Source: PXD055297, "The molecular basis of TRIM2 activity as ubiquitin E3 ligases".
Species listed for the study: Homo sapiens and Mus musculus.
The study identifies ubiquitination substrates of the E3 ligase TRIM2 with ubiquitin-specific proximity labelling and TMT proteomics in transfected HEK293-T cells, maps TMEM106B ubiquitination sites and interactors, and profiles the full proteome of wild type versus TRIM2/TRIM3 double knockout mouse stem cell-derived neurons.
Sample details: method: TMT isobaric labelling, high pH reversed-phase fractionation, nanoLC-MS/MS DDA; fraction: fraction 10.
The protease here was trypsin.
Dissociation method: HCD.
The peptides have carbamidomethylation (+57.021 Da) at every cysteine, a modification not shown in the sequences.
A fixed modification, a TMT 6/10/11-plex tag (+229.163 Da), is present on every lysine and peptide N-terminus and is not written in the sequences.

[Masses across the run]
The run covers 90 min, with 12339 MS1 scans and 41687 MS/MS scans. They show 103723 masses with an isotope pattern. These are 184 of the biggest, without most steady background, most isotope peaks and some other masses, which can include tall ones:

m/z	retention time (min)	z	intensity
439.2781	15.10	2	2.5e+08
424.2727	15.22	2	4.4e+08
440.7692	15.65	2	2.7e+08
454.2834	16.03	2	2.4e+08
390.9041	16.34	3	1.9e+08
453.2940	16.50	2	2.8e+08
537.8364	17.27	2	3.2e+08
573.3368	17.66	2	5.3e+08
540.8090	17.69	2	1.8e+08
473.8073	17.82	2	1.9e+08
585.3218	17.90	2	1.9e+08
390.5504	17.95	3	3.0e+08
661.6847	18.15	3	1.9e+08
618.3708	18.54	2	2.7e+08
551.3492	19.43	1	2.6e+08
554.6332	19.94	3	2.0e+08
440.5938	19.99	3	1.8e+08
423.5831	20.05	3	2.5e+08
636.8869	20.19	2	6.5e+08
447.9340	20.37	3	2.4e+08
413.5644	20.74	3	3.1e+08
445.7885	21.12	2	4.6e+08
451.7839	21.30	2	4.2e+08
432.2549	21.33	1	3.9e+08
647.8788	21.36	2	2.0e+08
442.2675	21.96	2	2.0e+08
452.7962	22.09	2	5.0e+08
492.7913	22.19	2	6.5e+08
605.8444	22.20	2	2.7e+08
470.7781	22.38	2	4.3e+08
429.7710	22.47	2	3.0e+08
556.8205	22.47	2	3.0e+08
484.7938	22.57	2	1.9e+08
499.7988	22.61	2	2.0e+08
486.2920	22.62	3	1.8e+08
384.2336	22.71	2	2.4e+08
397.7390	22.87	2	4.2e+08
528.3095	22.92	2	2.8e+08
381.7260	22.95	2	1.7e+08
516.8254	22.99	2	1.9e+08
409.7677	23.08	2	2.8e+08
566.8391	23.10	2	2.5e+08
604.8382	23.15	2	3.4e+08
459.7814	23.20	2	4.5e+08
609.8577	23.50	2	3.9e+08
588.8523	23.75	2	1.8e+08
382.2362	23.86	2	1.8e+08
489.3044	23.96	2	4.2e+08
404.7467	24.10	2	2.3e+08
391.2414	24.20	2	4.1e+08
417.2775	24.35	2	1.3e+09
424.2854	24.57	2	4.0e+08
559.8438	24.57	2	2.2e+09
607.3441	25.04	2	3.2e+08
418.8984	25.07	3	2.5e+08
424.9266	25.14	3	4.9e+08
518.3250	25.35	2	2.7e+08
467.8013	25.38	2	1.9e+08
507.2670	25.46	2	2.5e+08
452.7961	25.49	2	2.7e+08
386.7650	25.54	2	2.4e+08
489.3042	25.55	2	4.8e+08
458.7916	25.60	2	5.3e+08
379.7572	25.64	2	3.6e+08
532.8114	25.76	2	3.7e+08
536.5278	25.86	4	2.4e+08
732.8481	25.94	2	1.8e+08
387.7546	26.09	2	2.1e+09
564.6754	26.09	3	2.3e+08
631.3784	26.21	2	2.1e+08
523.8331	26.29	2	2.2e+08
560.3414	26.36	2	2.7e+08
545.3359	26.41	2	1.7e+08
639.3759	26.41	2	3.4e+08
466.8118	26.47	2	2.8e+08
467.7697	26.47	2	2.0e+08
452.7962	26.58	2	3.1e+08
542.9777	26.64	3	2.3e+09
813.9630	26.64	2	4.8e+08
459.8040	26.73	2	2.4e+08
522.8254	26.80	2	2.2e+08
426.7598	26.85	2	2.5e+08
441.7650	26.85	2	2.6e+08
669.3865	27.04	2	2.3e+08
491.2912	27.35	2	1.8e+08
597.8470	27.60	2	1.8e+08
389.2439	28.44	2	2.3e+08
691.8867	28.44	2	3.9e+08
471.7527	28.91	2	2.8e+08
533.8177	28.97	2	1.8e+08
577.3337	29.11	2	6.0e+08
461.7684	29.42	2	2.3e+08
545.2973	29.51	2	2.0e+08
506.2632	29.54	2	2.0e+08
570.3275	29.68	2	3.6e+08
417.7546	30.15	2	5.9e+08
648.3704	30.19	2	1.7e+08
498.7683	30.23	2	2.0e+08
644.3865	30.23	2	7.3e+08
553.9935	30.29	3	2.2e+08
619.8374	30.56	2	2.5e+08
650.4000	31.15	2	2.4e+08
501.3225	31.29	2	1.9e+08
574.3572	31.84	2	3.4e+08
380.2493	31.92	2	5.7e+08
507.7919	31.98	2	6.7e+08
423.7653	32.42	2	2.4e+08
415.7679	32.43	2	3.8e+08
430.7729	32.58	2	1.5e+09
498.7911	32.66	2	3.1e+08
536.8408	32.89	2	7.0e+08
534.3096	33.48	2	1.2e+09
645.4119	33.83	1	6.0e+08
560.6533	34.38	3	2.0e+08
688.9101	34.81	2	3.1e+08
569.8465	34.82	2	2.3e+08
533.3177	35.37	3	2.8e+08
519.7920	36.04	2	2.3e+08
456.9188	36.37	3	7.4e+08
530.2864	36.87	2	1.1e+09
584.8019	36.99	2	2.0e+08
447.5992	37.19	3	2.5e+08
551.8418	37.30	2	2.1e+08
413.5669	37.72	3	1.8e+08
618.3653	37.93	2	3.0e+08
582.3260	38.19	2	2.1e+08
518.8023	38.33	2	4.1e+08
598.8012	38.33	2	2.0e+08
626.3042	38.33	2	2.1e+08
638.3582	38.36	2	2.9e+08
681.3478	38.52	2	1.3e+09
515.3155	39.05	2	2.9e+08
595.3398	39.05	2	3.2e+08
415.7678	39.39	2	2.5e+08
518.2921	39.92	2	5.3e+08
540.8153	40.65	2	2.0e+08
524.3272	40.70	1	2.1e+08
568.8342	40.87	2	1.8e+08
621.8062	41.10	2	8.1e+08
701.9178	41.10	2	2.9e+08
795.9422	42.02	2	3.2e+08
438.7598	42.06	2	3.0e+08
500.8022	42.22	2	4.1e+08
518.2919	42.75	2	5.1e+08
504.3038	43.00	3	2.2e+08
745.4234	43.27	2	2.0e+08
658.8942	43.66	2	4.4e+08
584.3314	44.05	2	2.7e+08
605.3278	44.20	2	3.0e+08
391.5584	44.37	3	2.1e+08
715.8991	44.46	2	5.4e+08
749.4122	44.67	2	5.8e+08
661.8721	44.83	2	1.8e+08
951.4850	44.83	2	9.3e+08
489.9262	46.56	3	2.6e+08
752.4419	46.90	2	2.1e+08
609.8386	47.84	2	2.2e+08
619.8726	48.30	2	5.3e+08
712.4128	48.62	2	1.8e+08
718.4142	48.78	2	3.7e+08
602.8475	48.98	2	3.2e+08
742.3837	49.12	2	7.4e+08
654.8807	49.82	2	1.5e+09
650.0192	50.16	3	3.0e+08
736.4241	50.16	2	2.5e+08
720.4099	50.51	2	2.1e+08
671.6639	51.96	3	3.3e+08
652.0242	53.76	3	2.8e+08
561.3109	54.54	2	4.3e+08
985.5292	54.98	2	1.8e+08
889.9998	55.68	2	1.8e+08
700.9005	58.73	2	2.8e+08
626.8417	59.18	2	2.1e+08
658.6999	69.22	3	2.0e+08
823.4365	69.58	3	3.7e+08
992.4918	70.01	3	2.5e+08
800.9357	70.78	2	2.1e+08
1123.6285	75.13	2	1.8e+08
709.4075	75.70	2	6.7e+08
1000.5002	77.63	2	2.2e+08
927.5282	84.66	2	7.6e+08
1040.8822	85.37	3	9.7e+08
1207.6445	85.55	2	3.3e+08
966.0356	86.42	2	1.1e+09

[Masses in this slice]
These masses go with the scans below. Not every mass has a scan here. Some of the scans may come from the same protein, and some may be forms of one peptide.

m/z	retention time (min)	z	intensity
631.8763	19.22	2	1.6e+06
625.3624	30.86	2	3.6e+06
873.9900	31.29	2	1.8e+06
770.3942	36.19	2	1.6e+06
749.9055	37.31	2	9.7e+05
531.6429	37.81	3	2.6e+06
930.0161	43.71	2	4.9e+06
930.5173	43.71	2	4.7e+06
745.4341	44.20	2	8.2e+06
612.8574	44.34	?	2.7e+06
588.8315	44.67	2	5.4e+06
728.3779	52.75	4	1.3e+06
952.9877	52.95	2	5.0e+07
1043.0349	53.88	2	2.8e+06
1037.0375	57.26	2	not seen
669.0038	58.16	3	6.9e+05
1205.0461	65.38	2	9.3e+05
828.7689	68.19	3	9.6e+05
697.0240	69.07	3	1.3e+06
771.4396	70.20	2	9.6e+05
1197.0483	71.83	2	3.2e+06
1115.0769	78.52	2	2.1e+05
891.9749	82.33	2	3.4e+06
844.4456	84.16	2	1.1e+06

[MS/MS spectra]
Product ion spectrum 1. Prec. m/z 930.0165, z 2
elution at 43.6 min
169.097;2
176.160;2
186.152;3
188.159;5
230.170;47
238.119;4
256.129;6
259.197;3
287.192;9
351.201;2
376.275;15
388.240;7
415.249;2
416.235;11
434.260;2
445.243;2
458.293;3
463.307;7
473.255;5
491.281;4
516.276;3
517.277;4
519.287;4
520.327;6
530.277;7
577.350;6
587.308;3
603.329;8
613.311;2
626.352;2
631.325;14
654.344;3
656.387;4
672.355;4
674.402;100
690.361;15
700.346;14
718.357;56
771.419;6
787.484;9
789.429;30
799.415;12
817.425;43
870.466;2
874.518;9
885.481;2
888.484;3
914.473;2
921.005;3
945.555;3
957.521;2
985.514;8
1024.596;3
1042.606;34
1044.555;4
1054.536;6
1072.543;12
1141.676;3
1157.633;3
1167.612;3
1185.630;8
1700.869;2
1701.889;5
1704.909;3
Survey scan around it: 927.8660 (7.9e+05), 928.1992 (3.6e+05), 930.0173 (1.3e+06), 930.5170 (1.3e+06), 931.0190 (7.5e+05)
Identified fragments:
int(PA): 169.097
cleaved tag: 230.170
int(PAS-H2O): 238.119
int(PAS): 256.129
a1: 259.197
b1: 287.192
y1: 376.275
a2: 388.240
b2: 416.235
y2: 463.307
b3: 473.255
y3: 520.327
b4: 530.277
y4: 577.350
a5: 603.329
b5-H2O: 613.311
b5: 631.325
y5-H2O: 656.387
y5: 674.402
a6: 690.361
b6-H2O: 700.346
b6: 718.357
y6: 787.484
a7: 789.429
b7-H2O: 799.415
b7: 817.425
y7: 874.518
b8: 914.473
precursor-H2O 2+: 921.005
y8: 945.555
a9: 957.521
b9: 985.514
y9-H2O: 1024.596
y9: 1042.606
a10: 1044.555
b10-H2O: 1054.536
b10: 1072.543
y10: 1141.676
a11: 1157.633
b11-H2O: 1167.612
b11: 1185.630
Proposed peptides:
1) GEGGTSVPASLPGGSK (0.99)
Protein: Zinc finger protein 385A (Znf385a, Q8VD12)

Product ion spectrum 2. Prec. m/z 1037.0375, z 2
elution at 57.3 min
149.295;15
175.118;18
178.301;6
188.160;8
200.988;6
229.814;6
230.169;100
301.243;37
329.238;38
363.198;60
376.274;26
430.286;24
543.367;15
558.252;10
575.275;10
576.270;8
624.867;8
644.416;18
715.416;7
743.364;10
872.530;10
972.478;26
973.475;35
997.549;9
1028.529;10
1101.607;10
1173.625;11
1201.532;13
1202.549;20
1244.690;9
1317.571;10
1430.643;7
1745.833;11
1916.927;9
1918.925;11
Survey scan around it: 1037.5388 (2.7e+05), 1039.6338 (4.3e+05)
Identified fragments:
y1: 175.118
cleaved tag: 230.169
a1: 301.243
b1: 329.238
y3: 363.198
b2: 430.286
b3: 543.367
y5-NH3: 558.252
y5: 575.275
b4: 644.416
y7: 743.364
b6: 872.530
y10: 972.478
precursor-NH3 2+: 1028.529
b8: 1101.607
y12: 1201.532
Proposed peptides:
1) VTLTLDNDAASPAPDTSR (0.99)
Protein: Contactin-associated protein like 5-1 (Cntnap5a, Q0V8T9)

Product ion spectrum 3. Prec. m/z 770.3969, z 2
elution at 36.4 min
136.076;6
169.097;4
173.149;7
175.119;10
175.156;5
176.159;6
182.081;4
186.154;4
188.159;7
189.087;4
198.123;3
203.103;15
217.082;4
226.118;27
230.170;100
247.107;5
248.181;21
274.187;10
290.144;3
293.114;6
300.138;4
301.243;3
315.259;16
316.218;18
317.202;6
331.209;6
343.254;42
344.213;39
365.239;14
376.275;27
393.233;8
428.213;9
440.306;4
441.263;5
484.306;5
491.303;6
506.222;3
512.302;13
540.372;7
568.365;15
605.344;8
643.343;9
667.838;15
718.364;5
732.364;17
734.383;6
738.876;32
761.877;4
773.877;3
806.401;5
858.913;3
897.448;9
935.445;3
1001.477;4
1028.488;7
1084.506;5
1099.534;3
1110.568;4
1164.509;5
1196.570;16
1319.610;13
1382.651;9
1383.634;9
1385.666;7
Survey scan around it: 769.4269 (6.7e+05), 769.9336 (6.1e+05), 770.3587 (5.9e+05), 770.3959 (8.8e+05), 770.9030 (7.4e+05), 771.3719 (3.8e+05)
Identified fragments:
immonium Y: 136.076
cleaved tag: 230.170
int(PAM): 300.138
a1: 316.218
b1: 344.213
y1: 376.275
b2: 441.263
a3: 484.306
y2: 491.303
b3: 512.302
y3: 605.344
b4: 643.343
y4: 734.383
precursor-NH3 2+: 761.877
b5: 806.401
y5: 897.448
b6: 935.445
y6: 1028.488
y7: 1099.534
b8: 1164.509
y8: 1196.570
Proposed peptides:
1) NPAMYENDK (0.99)
Protein: Cytochrome b-c1 complex subunit 8 (Uqcrq, Q9CQ69)

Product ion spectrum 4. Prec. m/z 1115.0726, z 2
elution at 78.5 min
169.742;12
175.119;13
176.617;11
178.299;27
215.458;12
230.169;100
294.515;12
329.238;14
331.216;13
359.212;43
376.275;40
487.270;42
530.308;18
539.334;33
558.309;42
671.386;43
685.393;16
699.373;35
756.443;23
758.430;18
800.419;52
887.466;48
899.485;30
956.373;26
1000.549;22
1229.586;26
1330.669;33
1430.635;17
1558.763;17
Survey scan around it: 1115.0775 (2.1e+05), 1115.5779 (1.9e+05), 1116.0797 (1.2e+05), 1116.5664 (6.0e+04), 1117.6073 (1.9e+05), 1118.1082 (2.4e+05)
Identified fragments:
cleaved tag: 230.169
a1: 331.216
b1: 359.212
y1: 376.275
b2: 487.270
a3: 530.308
y2: 539.334
b3: 558.309
b4: 671.386
y3: 699.373
b5: 758.430
y4: 800.419
b6: 887.466
y5: 899.485
b7: 1000.549
y8: 1229.586
b10: 1330.669
y11: 1558.763
Proposed peptides:
1) EQALSELSQDVTCYK (0.99)
Protein: Kinesin-like protein KIF20B (Kif20b, Q80WE4)

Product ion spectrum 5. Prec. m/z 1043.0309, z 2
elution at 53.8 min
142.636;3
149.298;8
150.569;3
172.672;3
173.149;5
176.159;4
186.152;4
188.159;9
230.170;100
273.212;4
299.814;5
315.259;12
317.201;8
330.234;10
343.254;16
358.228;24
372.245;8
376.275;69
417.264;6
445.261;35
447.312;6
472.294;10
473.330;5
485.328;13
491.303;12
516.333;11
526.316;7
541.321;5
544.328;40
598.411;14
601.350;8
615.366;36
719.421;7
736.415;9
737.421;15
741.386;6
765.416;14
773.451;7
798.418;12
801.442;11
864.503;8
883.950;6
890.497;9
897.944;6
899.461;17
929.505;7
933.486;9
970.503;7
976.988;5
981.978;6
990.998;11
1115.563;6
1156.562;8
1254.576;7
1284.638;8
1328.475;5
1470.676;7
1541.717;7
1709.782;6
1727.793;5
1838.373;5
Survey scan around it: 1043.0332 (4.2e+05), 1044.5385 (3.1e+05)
Identified fragments:
cleaved tag: 230.170
a1: 330.234
b1: 358.228
y1: 376.275
a2: 417.264
b2: 445.261
y2: 491.303
a3: 516.333
b3-H2O: 526.316
b3: 544.328
b4: 615.366
y4: 741.386
a5: 773.451
y5: 798.418
b5: 801.442
y6: 899.461
b6: 929.505
y7: 970.503
b8: 1115.563
y9: 1156.562
y10: 1284.638
b14: 1709.782
Proposed peptides:
1) QSVAWQDAATGSYDK (0.99)
Protein: Collagen alpha-1(V) chain (Col5a1, O88207)

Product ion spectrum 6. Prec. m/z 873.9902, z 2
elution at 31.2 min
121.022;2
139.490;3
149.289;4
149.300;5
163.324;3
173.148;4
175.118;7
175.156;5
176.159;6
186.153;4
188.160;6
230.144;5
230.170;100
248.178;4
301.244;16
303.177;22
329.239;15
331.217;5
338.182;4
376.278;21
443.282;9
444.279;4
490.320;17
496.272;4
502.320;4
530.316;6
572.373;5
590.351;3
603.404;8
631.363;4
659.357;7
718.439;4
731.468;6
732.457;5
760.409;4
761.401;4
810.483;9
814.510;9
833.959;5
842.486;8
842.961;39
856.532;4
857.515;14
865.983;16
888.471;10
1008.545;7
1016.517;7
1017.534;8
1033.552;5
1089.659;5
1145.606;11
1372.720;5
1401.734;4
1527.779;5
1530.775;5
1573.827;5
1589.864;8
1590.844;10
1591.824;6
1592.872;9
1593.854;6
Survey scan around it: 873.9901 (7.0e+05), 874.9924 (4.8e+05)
Identified fragments:
cleaved tag: 230.170
a1: 301.244
b1: 329.239
y1: 376.278
b2: 443.282
y2: 490.320
a3: 502.320
b3: 530.316
y3: 603.404
a4: 631.363
b4: 659.357
y4: 731.468
b5: 760.409
y5-NH3: 842.486
b6: 888.471
b7: 1016.517
y10-NH3: 1401.734
Proposed peptides:
1) VNSETQQQLNK (0.99)
Protein: Cyclin-dependent kinase 13 (Cdk13, Q69ZA1)

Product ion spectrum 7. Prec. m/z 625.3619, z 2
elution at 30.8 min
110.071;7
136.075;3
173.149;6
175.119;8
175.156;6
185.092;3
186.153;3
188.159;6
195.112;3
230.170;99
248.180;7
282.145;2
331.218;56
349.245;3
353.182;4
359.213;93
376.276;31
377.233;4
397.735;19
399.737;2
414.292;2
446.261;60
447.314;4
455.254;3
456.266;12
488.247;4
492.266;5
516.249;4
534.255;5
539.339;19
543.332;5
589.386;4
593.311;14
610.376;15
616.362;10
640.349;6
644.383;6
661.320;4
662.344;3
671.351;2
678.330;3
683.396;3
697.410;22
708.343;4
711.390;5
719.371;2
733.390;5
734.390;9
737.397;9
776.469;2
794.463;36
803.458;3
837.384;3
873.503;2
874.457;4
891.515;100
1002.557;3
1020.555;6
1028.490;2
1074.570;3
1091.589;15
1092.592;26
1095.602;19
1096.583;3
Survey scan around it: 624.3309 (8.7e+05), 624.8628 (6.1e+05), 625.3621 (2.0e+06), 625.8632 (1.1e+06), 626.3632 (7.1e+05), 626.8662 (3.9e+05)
Identified fragments:
immonium Y: 136.075
int(PS): 185.092
int(PP): 195.112
cleaved tag: 230.170
int(PPS): 282.145
a1: 331.218
int(PPSA): 353.182
b1: 359.213
y1: 376.276
y5 2+: 397.735
y6 2+: 446.261
b2: 456.266
int(PPSAY): 516.249
y2: 539.339
y3: 610.376
precursor-H2O 2+: 616.362
b4: 640.349
a5: 683.396
y4: 697.410
b5: 711.390
y5: 794.463
y6-H2O: 873.503
b6: 874.457
y6: 891.515
Proposed peptides:
1) EPPSAYK (0.99)
Protein: Cyclin-dependent kinase 13 (Cdk13, Q69ZA1)

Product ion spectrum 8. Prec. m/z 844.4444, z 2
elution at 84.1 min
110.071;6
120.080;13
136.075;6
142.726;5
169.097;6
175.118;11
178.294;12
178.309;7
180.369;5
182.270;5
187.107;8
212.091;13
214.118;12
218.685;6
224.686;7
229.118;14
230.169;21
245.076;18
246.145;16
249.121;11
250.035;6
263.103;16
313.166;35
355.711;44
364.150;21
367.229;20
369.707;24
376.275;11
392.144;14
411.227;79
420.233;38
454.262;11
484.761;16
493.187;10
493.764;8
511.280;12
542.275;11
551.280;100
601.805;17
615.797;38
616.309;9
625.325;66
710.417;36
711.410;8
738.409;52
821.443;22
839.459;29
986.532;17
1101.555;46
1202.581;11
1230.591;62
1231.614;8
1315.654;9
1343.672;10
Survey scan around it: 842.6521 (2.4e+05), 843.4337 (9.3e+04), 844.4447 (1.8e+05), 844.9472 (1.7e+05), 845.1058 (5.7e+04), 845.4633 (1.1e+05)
Identified fragments:
immonium H: 110.071
immonium F: 120.080
int(VN): 214.118
y2-NH3: 229.118
cleaved tag: 230.169
int(DE): 245.076
y2: 246.145
int(FD): 263.103
int(TFD): 364.150
b1: 367.229
int(FDE): 392.144
b6-H2O 2+: 411.227
b6 2+: 420.233
b2: 454.262
b7-H2O 2+: 484.761
b7 2+: 493.764
b3: 511.280
b8-H2O 2+: 542.275
b8 2+: 551.280
b9 2+: 615.797
b4: 625.325
a5: 710.417
b5: 738.409
b6-H2O: 821.443
b6: 839.459
b7: 986.532
b8: 1101.555
b9: 1230.591
b10: 1343.672
Proposed peptides:
1) HSGNITFDEIVNI (0.99)
Protein: Large ribosomal subunit protein uL11 (Rpl12, P35979)

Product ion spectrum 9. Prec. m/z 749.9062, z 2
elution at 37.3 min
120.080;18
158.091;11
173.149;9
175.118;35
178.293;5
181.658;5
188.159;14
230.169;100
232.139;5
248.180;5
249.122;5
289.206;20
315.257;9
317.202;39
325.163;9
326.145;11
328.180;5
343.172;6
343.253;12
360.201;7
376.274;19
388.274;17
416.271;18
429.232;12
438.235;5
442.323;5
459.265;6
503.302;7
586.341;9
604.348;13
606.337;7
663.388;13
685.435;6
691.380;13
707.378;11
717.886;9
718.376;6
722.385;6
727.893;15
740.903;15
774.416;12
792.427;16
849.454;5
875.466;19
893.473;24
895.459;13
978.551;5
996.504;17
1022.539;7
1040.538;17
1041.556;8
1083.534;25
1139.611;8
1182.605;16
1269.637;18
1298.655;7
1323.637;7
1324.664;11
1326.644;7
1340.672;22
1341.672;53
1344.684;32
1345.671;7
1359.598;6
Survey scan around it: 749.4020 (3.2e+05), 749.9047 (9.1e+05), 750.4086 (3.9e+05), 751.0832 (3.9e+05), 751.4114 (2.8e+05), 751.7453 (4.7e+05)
Identified fragments:
immonium F: 120.080
y1-NH3: 158.091
y1: 175.118
cleaved tag: 230.169
y2: 232.139
int(TF): 249.122
a1: 289.206
b1: 317.202
y3-NH3: 343.172
y3: 360.201
a2: 388.274
b2: 416.271
y4: 459.265
b3: 503.302
b4-H2O: 586.341
b4: 604.348
y5: 606.337
a5: 663.388
b5: 691.380
y6: 707.378
precursor-H2O 2+: 740.903
b6-H2O: 774.416
b6: 792.427
b7-H2O: 875.466
b7: 893.473
y8: 895.459
y9: 996.504
b8-H2O: 1022.539
b8: 1040.538
y10: 1083.534
b9: 1139.611
y11: 1182.605
Proposed peptides:
1) SVSTSTTFVQGR (0.99)
Protein: DnaJ homolog subfamily B member 2 (Dnajb2, Q9QYI5)

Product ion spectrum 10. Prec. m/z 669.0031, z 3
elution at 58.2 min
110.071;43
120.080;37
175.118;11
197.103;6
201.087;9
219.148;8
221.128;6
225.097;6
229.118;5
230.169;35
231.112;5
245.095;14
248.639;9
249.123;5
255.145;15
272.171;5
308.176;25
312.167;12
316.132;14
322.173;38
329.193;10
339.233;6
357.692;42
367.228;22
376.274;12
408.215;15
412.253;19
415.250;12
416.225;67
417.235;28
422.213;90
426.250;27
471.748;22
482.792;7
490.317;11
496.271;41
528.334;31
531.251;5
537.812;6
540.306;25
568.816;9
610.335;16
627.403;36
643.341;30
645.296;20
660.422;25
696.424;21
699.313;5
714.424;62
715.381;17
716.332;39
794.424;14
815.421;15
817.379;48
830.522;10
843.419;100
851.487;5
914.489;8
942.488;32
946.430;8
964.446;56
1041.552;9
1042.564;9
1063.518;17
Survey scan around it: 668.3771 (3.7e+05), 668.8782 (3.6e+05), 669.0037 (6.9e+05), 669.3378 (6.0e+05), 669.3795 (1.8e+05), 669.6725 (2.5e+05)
Identified fragments:
immonium H: 110.071
immonium F: 120.080
y1: 175.118
int(AE): 201.087
int(FT-CO): 221.128
int(EV): 229.118
cleaved tag: 230.169
int(FT-H2O): 231.112
b2 2+: 248.639
int(FT): 249.123
y2-NH3: 255.145
y2: 272.171
y3-NH3: 312.167
b3 2+: 322.173
y3: 329.193
a1: 339.233
b4 2+: 357.692
b1: 367.228
y4: 416.225
b5 2+: 422.213
b6 2+: 471.748
b2: 496.271
y5: 531.251
b3: 643.341
y6: 645.296
y7: 716.332
a5: 815.421
y8: 817.379
b5: 843.419
a6: 914.489
b6: 942.488
y9-H2O: 946.430
y9: 964.446
b7: 1041.552
b7 isotope: 1042.564
y10: 1063.518
Proposed peptides:
1) HEFAEVVFTANDSGPR (0.99)
Protein: Transthyretin (TTR, O46375, Bos taurus), a common contaminant

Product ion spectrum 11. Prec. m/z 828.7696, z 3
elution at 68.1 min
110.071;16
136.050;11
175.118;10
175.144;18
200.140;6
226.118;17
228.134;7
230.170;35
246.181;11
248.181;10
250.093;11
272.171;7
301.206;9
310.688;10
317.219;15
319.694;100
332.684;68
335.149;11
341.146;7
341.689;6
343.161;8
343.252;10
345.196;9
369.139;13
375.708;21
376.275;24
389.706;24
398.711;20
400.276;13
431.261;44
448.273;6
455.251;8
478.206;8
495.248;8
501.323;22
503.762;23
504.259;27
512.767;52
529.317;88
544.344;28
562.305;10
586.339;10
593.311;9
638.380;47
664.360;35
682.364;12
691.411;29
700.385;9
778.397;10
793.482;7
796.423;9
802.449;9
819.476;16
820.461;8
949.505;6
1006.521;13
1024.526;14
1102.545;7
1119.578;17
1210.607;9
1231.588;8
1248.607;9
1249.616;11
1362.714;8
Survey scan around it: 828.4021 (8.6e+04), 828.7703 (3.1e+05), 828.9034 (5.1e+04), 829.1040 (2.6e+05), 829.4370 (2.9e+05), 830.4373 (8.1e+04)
Identified fragments: nothing assigned
Proposed peptides: no reliable match

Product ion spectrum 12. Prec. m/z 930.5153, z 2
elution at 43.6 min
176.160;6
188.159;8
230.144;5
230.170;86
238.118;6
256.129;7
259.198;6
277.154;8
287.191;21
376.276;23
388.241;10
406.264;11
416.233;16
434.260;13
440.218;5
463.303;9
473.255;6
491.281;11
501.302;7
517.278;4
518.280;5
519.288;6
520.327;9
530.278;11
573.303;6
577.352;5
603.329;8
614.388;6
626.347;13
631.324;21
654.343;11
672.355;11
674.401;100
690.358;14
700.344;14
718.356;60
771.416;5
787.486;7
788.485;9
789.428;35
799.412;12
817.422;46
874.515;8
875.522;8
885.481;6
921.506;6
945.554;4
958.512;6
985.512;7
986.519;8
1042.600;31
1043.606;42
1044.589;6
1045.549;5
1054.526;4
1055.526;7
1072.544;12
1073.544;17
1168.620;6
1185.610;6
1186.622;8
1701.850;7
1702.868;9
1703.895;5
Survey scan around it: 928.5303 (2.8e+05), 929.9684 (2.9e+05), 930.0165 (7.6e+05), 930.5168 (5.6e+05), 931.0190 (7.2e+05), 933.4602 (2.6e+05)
Identified fragments:
cleaved tag: 230.170
int(PAS-H2O): 238.118
int(PAS): 256.129
a1: 259.198
b1: 287.191
y1: 376.276
a2: 388.241
b2: 416.233
y2: 463.303
b3: 473.255
y3: 520.327
b4: 530.278
y4: 577.352
a5: 603.329
b5: 631.324
y5: 674.401
a6: 690.358
b6-H2O: 700.344
b6: 718.356
y6: 787.486
y6 isotope: 788.485
a7: 789.428
b7-H2O: 799.412
b7: 817.422
y7: 874.515
y7 isotope: 875.522
precursor-NH3 2+: 921.506
y8: 945.554
b9: 985.512
b9 isotope: 986.519
y9: 1042.600
y9 isotope: 1043.606
b10-H2O: 1054.526
b10-H2O isotope: 1055.526
b10: 1072.544
b10 isotope: 1073.544
Proposed peptides:
1) GEGGTSVPASLPGGSK with an M+1 precursor (0.99)
Protein: Zinc finger protein 385A (Znf385a, Q8VD12)

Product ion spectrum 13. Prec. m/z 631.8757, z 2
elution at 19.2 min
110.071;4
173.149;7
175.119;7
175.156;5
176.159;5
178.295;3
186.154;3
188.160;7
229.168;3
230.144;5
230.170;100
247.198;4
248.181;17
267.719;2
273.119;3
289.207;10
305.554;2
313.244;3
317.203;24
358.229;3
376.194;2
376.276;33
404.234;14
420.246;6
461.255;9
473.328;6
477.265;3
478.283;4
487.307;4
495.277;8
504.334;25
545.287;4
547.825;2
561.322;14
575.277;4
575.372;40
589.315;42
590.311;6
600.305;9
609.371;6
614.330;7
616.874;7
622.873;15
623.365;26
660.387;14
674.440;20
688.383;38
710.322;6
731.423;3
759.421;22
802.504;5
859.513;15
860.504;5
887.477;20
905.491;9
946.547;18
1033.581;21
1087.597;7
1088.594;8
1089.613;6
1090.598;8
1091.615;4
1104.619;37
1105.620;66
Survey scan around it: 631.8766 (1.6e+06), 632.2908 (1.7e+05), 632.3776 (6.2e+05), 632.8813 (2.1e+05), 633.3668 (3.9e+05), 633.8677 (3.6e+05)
Identified fragments:
cleaved tag: 230.170
int(SGQ): 273.119
a1: 289.207
b1: 317.203
y1: 376.276
b2: 404.234
b3: 461.255
y2-NH3: 487.307
y2: 504.334
a4: 561.322
y3: 575.372
b4: 589.315
precursor-H2O 2+: 622.873
precursor-NH3 2+: 623.365
a5: 660.387
y4: 674.440
b5: 688.383
a6: 731.423
b6: 759.421
y5: 802.504
y6: 859.513
b7: 887.477
y7: 946.547
Proposed peptides:
1) SSGQVAQK (0.99)
Protein: Kinesin-like protein KIF20B (Kif20b, Q80WE4)

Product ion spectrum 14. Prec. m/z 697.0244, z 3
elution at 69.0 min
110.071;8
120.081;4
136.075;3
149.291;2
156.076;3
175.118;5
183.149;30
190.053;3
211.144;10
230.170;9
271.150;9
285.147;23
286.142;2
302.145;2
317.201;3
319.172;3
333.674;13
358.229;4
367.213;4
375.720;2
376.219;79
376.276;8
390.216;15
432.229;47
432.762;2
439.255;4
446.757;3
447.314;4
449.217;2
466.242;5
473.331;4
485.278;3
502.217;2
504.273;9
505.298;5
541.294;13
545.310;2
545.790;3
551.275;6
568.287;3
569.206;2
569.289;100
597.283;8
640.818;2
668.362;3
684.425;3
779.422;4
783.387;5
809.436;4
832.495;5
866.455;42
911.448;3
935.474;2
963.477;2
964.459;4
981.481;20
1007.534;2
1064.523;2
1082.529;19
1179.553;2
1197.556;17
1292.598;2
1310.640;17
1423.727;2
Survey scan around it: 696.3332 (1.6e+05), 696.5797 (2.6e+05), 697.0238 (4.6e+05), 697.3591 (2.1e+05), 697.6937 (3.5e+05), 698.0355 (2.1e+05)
Identified fragments:
immonium H: 110.071
immonium F: 120.081
y1: 175.118
int(PI-CO): 183.149
int(PI): 211.144
cleaved tag: 230.170
b3 2+: 285.147
y3-NH3: 302.145
b1: 317.201
y3: 319.172
b4 2+: 333.674
b5 2+: 390.216
b2: 432.229
int(PIID): 439.255
b6 2+: 446.757
y4-NH3: 449.217
y4: 466.242
b7 2+: 504.273
a3: 541.294
b8-H2O 2+: 545.790
b3-H2O: 551.275
b3: 569.289
y5: 597.283
b10 2+: 640.818
b5: 779.422
y7: 809.436
y8: 866.455
y9-H2O: 963.477
y9-NH3: 964.459
y9: 981.481
b7: 1007.534
y10-H2O: 1064.523
y10: 1082.529
y11-H2O: 1179.553
y11: 1197.556
y12: 1310.640
y13: 1423.727
Proposed peptides:
1) SDHPIIDTN(deam)GIVMFGSR (0.99)
Protein: Collagen alpha-1(V) chain (Col5a1, O88207)

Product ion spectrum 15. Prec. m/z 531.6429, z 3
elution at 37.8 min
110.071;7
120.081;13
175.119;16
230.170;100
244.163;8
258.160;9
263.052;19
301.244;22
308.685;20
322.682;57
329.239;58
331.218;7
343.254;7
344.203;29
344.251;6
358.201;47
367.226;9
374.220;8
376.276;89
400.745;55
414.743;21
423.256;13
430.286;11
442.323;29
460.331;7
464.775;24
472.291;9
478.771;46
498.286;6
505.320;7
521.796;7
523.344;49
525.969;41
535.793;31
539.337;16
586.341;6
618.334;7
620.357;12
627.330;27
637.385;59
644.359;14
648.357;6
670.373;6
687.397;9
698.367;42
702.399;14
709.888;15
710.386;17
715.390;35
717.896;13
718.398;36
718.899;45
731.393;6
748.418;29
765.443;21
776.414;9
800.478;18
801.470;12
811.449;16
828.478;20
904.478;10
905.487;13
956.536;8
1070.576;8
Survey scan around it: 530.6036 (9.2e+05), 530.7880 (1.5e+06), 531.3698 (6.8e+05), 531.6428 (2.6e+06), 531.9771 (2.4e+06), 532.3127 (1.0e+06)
Identified fragments:
immonium F: 120.081
cleaved tag: 230.170
b2 2+: 258.160
b3 2+: 322.682
b4 2+: 358.201
y1: 376.276
b5 2+: 414.743
b6 2+: 478.771
b2-NH3: 498.286
y2: 523.344
precursor-NH3 3+: 525.969
b7 2+: 535.793
y3-NH3: 620.357
b3-NH3: 627.330
y3: 637.385
b3: 644.359
a4: 687.397
b4-NH3: 698.367
b4: 715.390
y4-NH3: 748.418
y4: 765.443
a5: 800.478
b5-NH3: 811.449
b5: 828.478
b6: 956.536
b7: 1070.576
Proposed peptides:
1) REEAIQNFK (0.99)
Protein: Transcription elongation regulator 1 (Tcerg1, Q8CGF7)

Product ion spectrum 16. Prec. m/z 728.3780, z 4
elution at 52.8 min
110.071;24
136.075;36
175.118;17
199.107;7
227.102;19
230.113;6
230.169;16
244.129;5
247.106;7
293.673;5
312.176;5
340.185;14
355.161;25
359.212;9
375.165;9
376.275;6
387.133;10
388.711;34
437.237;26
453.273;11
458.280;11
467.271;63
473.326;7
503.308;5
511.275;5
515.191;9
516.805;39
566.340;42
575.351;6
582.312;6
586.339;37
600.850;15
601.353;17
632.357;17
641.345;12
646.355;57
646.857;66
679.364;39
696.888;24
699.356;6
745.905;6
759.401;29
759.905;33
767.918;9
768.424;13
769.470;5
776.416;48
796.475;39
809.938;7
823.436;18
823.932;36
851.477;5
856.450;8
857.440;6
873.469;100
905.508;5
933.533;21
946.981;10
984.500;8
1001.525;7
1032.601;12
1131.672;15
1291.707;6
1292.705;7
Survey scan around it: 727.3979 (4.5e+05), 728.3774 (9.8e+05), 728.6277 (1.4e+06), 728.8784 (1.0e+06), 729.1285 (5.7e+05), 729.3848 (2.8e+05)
Identified fragments:
immonium H: 110.071
immonium Y: 136.075
y1: 175.118
int(PE-CO): 199.107
int(PE): 227.102
int(TQ): 230.113
cleaved tag: 230.169
y2: 312.176
y6 2+: 340.185
int(PEQ): 355.161
b1: 359.212
int(CPE): 387.133
y7 2+: 388.711
y8 2+: 437.237
b2: 458.280
b6 2+: 467.271
y4: 511.275
int(CPEQ): 515.191
b7 2+: 516.805
b8 2+: 566.340
y5: 582.312
b3: 586.339
b9 2+: 646.355
b9 2+ isotope: 646.857
y6: 679.364
b11 2+: 759.401
b11 2+ isotope: 759.905
y7: 776.416
b5: 796.475
b12 2+: 823.436
y8: 873.469
b6: 933.533
b14-NH3 2+: 946.981
y9-NH3: 984.500
y9: 1001.525
b7: 1032.601
b8: 1131.672
b9: 1291.707
b9 isotope: 1292.705
Proposed peptides:
1) EVQPLHVVCPEQYTQPPPAQAHR (0.99)
Protein: Integrator complex subunit 9 (Ints9, Q8K114)

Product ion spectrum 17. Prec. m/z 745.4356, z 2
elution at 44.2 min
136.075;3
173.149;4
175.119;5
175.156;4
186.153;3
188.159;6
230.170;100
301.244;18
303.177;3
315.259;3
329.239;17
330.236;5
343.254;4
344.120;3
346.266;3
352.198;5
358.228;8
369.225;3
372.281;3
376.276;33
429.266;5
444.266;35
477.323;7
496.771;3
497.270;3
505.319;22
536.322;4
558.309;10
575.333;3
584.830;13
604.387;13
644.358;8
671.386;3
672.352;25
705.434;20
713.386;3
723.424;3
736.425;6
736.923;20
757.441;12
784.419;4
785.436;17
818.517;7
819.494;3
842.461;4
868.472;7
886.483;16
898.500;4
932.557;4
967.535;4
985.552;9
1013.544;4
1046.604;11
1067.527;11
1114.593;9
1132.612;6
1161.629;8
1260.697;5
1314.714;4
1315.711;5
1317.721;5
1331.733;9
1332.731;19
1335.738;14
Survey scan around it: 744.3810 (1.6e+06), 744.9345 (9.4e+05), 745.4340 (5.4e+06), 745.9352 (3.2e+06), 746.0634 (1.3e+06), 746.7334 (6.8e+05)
Identified fragments:
cleaved tag: 230.170
a1: 301.244
b1: 329.239
int(DNN): 344.120
y1: 376.276
b2: 444.266
y2: 505.319
b3: 558.309
y3: 604.387
a4: 644.358
b4: 672.352
y4: 705.434
precursor-H2O 2+: 736.425
precursor-NH3 2+: 736.923
a5: 757.441
b5: 785.436
y5: 818.517
b6-H2O: 868.472
b6: 886.483
y6: 932.557
b7-H2O: 967.535
b7: 985.552
y7: 1046.604
b8: 1114.593
y8: 1161.629
Proposed peptides:
1) VDNNLTVEK (0.99)
Protein: Cyclin-dependent kinase 13 (Cdk13, Q69ZA1)

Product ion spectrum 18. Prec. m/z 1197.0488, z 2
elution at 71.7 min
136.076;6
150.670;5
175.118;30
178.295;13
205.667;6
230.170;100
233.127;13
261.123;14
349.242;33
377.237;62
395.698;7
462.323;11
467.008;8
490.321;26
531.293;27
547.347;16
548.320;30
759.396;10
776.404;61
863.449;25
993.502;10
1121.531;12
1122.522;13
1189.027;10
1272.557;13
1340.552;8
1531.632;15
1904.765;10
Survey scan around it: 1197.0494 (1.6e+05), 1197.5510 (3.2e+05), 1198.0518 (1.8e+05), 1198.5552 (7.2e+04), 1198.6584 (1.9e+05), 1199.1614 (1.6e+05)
Identified fragments:
immonium Y: 136.076
y1: 175.118
cleaved tag: 230.170
int(PY-CO): 233.127
int(PY): 261.123
a1: 349.242
b1: 377.237
a2: 462.323
b2: 490.321
y4-NH3: 531.293
b3: 547.347
y4: 548.320
y6: 776.404
b6: 863.449
b8: 1121.531
y10: 1272.557
Proposed peptides:
1) FLGSNDEEMSYDNNPYIR (0.90)
Protein: Collagen alpha-1(V) chain (Col5a1, O88207)

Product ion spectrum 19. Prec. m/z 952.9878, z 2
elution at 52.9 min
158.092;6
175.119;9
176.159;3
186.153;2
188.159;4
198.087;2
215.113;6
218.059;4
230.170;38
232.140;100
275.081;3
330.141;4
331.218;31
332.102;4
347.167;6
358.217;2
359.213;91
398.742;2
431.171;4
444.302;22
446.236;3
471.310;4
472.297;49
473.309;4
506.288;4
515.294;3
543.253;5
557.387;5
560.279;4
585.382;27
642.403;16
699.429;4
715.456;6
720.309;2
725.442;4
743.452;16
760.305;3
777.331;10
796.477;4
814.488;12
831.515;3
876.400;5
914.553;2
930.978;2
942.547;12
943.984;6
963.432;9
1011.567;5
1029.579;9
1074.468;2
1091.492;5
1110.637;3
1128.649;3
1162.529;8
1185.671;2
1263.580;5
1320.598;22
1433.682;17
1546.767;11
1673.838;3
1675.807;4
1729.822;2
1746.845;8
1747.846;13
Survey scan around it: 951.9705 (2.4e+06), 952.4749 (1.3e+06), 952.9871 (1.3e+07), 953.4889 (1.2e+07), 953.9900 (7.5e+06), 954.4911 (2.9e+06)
Identified fragments:
y1-NH3: 158.092
y1: 175.119
y2-NH3: 215.113
int(GC): 218.059
cleaved tag: 230.170
y2: 232.140
int(CN): 275.081
y3-NH3: 330.141
a1: 331.218
int(GCN): 332.102
y3: 347.167
b1: 359.213
int(VGCN): 431.171
a2: 444.302
y4: 446.236
b2: 472.297
y5-NH3: 543.253
a3: 557.387
y5: 560.279
b3: 585.382
b4: 642.403
a5: 715.456
y6: 720.309
b5-H2O: 725.442
b5: 743.452
y7-NH3: 760.305
y7: 777.331
b6-H2O: 796.477
b6: 814.488
y8: 876.400
a7: 914.553
b7: 942.547
precursor-H2O 2+: 943.984
y9: 963.432
b8-H2O: 1011.567
b8: 1029.579
y10-NH3: 1074.468
y10: 1091.492
b9-H2O: 1110.637
b9: 1128.649
y11: 1162.529
b10: 1185.671
y12: 1263.580
y13: 1320.598
y14: 1433.682
y15: 1546.767
b14: 1673.838
Proposed peptides:
1) EILGTAQSVGCNVDGR (0.99)
Protein: Large ribosomal subunit protein uL11 (Rpl12, P35979)

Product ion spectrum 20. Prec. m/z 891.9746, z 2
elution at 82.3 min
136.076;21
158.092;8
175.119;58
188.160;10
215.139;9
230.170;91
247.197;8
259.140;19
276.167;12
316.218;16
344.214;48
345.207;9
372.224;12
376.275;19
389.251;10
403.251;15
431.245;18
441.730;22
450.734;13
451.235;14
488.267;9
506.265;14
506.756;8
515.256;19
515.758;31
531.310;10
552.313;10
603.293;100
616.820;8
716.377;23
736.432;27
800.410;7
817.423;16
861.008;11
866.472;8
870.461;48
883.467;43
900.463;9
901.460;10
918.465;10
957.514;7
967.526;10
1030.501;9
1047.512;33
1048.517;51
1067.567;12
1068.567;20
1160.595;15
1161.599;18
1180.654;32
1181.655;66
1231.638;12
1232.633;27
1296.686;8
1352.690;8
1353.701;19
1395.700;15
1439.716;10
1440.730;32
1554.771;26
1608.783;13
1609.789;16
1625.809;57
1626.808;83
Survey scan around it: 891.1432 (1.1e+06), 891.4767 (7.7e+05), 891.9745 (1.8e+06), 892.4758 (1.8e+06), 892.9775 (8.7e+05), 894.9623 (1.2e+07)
Identified fragments:
immonium Y: 136.076
y1-NH3: 158.092
y1: 175.119
int(IT): 215.139
cleaved tag: 230.170
y2-NH3: 259.140
y2: 276.167
a1: 316.218
b1: 344.214
y3-NH3: 372.224
y3: 389.251
a2: 403.251
b2: 431.245
b3: 488.267
y4: 552.313
b4: 603.293
b5: 716.377
y6: 736.432
b6: 817.423
precursor-NH3 2+: 883.467
b7-H2O: 900.463
b7-H2O isotope: 901.460
b7: 918.465
b8: 1047.512
y9: 1067.567
b9: 1160.595
b9 isotope: 1161.599
y10: 1180.654
b10: 1231.638
y12: 1352.690
Proposed peptides:
1) NSGDITTELAYLTR (0.99)
Protein: Leukocyte receptor cluster member 8 homolog (Leng8, Q8CBY3)

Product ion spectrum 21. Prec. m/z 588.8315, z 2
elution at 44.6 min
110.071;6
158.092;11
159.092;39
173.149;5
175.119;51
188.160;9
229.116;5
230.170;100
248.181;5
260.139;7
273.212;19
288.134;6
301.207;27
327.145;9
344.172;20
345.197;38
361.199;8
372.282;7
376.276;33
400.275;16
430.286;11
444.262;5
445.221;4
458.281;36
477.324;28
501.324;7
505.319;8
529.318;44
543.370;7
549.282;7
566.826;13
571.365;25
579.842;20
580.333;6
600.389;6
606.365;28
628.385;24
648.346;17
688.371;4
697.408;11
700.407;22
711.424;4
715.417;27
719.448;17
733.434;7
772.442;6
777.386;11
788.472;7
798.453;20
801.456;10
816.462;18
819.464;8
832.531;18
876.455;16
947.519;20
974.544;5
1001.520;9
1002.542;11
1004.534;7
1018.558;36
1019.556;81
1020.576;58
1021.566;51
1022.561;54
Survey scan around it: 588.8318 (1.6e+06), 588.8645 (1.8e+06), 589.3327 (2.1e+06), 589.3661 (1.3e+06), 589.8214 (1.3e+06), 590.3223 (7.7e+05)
Identified fragments:
y1-NH3: 158.092
immonium W: 159.092
y1: 175.119
cleaved tag: 230.170
a1: 273.212
b1: 301.207
y2-NH3: 344.172
y2: 361.199
a2: 372.282
b2: 400.275
y3-NH3: 445.221
a3: 501.324
b3: 529.318
y4: 549.282
a4: 600.389
b4: 628.385
y5: 648.346
b5-H2O: 697.408
b5: 715.417
y6: 777.386
a6: 788.472
b6-H2O: 798.453
b6: 816.462
y7: 876.455
a7: 974.544
b7: 1002.542
Proposed peptides:
1) AVEVSTWR (0.99)
Protein: Integrator complex subunit 9 (Ints9, Q8K114)

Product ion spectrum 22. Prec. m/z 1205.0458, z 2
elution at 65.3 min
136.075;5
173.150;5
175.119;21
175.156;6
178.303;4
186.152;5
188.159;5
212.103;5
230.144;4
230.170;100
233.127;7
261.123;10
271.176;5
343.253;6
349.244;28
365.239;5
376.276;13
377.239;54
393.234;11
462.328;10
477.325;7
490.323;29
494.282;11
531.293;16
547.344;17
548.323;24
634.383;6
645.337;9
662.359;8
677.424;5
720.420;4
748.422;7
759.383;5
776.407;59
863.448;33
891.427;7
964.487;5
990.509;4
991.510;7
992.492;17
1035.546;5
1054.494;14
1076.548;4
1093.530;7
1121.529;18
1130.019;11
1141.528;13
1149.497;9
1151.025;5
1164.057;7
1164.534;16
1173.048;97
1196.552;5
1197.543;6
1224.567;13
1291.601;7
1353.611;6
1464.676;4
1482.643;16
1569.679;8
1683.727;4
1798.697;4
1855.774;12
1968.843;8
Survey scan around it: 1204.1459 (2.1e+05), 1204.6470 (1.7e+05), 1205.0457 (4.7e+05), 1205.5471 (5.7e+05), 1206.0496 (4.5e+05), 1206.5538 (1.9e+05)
Relative to scan 18, this peptide measures about 15.99 Da heavier. The peaks in common include scan 18's b1, b2, b3, b6, b8, y1, y4 and y6.
Identified fragments:
immonium Y: 136.075
y1: 175.119
int(NP): 212.103
cleaved tag: 230.170
int(PY-CO): 233.127
int(PY): 261.123
y2-NH3: 271.176
a1: 349.244
b1: 377.239
a2: 462.328
b2: 490.323
y4-NH3: 531.293
b3: 547.344
y4: 548.323
b4: 634.383
y5-NH3: 645.337
y5: 662.359
a5: 720.420
b5: 748.422
y6-NH3: 759.383
y6: 776.407
b6: 863.448
y7: 891.427
b7: 992.492
y8: 1054.494
a8: 1093.530
b8: 1121.529
y9: 1141.528
precursor-CH4SO 2+: 1173.048
precursor-NH3 2+: 1196.552
y10-CH4SO: 1224.567
b10-CH4SO: 1291.601
y11-CH4SO: 1353.611
y12-CH4SO: 1482.643
b13-CH4SO: 1683.727
y16-CH4SO: 1855.774
Proposed peptides:
1) FLGSNDEEM(ox)SYDNNPYIR (0.99)
Protein: Collagen alpha-1(V) chain (Col5a1, O88207)

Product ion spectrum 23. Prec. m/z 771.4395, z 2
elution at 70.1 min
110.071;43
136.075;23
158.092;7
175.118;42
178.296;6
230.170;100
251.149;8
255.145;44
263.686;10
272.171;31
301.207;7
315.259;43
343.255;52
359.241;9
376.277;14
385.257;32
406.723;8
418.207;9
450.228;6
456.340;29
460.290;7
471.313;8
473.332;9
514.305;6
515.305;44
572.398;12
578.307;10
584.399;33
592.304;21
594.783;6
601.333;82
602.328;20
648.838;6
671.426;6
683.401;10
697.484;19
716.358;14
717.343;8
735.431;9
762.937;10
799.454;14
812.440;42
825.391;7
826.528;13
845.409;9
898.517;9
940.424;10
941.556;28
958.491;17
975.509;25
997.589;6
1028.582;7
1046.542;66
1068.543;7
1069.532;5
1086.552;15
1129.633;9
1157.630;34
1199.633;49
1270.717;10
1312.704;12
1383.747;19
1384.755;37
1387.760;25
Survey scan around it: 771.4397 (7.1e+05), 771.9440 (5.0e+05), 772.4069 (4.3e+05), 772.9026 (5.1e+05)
Identified fragments:
y1-NH3: 158.092
y1: 175.118
cleaved tag: 230.170
y2-NH3: 255.145
y2: 272.171
a1: 315.259
b1: 343.255
y3: 385.257
b2: 456.340
y4: 514.305
b3: 584.399
y5: 601.333
b4: 697.484
y6: 716.358
precursor-NH3 2+: 762.937
b5: 826.528
y7: 845.409
b6: 941.556
y8: 958.491
b7: 1028.582
y9-H2O: 1068.543
y9-NH3: 1069.532
y9: 1086.552
a8: 1129.633
b8: 1157.630
y10: 1199.633
b9: 1270.717
Proposed peptides:
1) ILQIEDSEIPR (0.99)
Protein: Kinesin-like protein KIF20B (Kif20b, Q80WE4)

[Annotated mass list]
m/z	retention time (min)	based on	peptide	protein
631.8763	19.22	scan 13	SSGQVAQK	Kif20b
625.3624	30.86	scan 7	EPPSAYK	Cdk13
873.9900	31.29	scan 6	VNSETQQQLNK	Cdk13
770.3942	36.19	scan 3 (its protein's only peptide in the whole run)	NPAMYENDK	Uqcrq (rests on one peptide)
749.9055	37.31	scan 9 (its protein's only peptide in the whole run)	SVSTSTTFVQGR	Dnajb2 (rests on one peptide)
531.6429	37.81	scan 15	REEAIQNFK	Tcerg1
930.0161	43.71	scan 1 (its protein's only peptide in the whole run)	GEGGTSVPASLPGGSK	Znf385a (rests on one peptide)
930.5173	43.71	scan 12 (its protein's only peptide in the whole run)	GEGGTSVPASLPGGSK with an M+1 precursor	Znf385a (rests on one peptide)
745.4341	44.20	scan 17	VDNNLTVEK	Cdk13
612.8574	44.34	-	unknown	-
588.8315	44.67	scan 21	AVEVSTWR	Ints9
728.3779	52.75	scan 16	EVQPLHVVCPEQYTQPPPAQAHR	Ints9
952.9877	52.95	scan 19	EILGTAQSVGCNVDGR	Rpl12
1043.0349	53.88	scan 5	QSVAWQDAATGSYDK	Col5a1
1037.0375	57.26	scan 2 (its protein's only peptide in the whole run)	VTLTLDNDAASPAPDTSR	Cntnap5a (rests on one peptide)
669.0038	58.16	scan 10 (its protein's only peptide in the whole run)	HEFAEVVFTANDSGPR	TTR of Bos taurus, a contaminant (rests on one peptide)
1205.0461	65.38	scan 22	FLGSNDEEM(ox)SYDNNPYIR	Col5a1
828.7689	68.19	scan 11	unknown	-
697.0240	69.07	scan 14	SDHPIIDTN(deam)GIVMFGSR	Col5a1
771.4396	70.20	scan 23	ILQIEDSEIPR	Kif20b
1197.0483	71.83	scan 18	FLGSNDEEMSYDNNPYIR	Col5a1
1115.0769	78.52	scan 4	EQALSELSQDVTCYK	Kif20b
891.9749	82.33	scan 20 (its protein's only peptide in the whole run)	NSGDITTELAYLTR	Leng8 (rests on one peptide)
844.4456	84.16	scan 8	HSGNITFDEIVNI	Rpl12

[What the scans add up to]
- Scans 4, 13 and 23: 3 peptides of Kinesin-like protein KIF20B (Kif20b, Q80WE4). These scans cover residues 105-112, 358-368 and 1100-1114 of its 1774 residues.
- Scans 5, 14, 18 and 22: 3 peptides of Collagen alpha-1(V) chain (Col5a1, O88207). These scans cover residues 194-210, 1748-1762 and 1766-1783 of its 1838 residues.
- Scans 6, 7 and 17: 3 peptides of Cyclin-dependent kinase 13 (Cdk13, Q69ZA1). These scans cover residues 288-294, 549-557 and 1118-1128 of its 1511 residues.
- Scans 8 and 19: 2 peptides of Large ribosomal subunit protein uL11 (Rpl12, P35979). These scans cover residues 100-112 and 131-146 of its 165 residues.
- Scans 16 and 21: 2 peptides of Integrator complex subunit 9 (Ints9, Q8K114). These scans cover residues 172-179 and 463-485 of its 658 residues.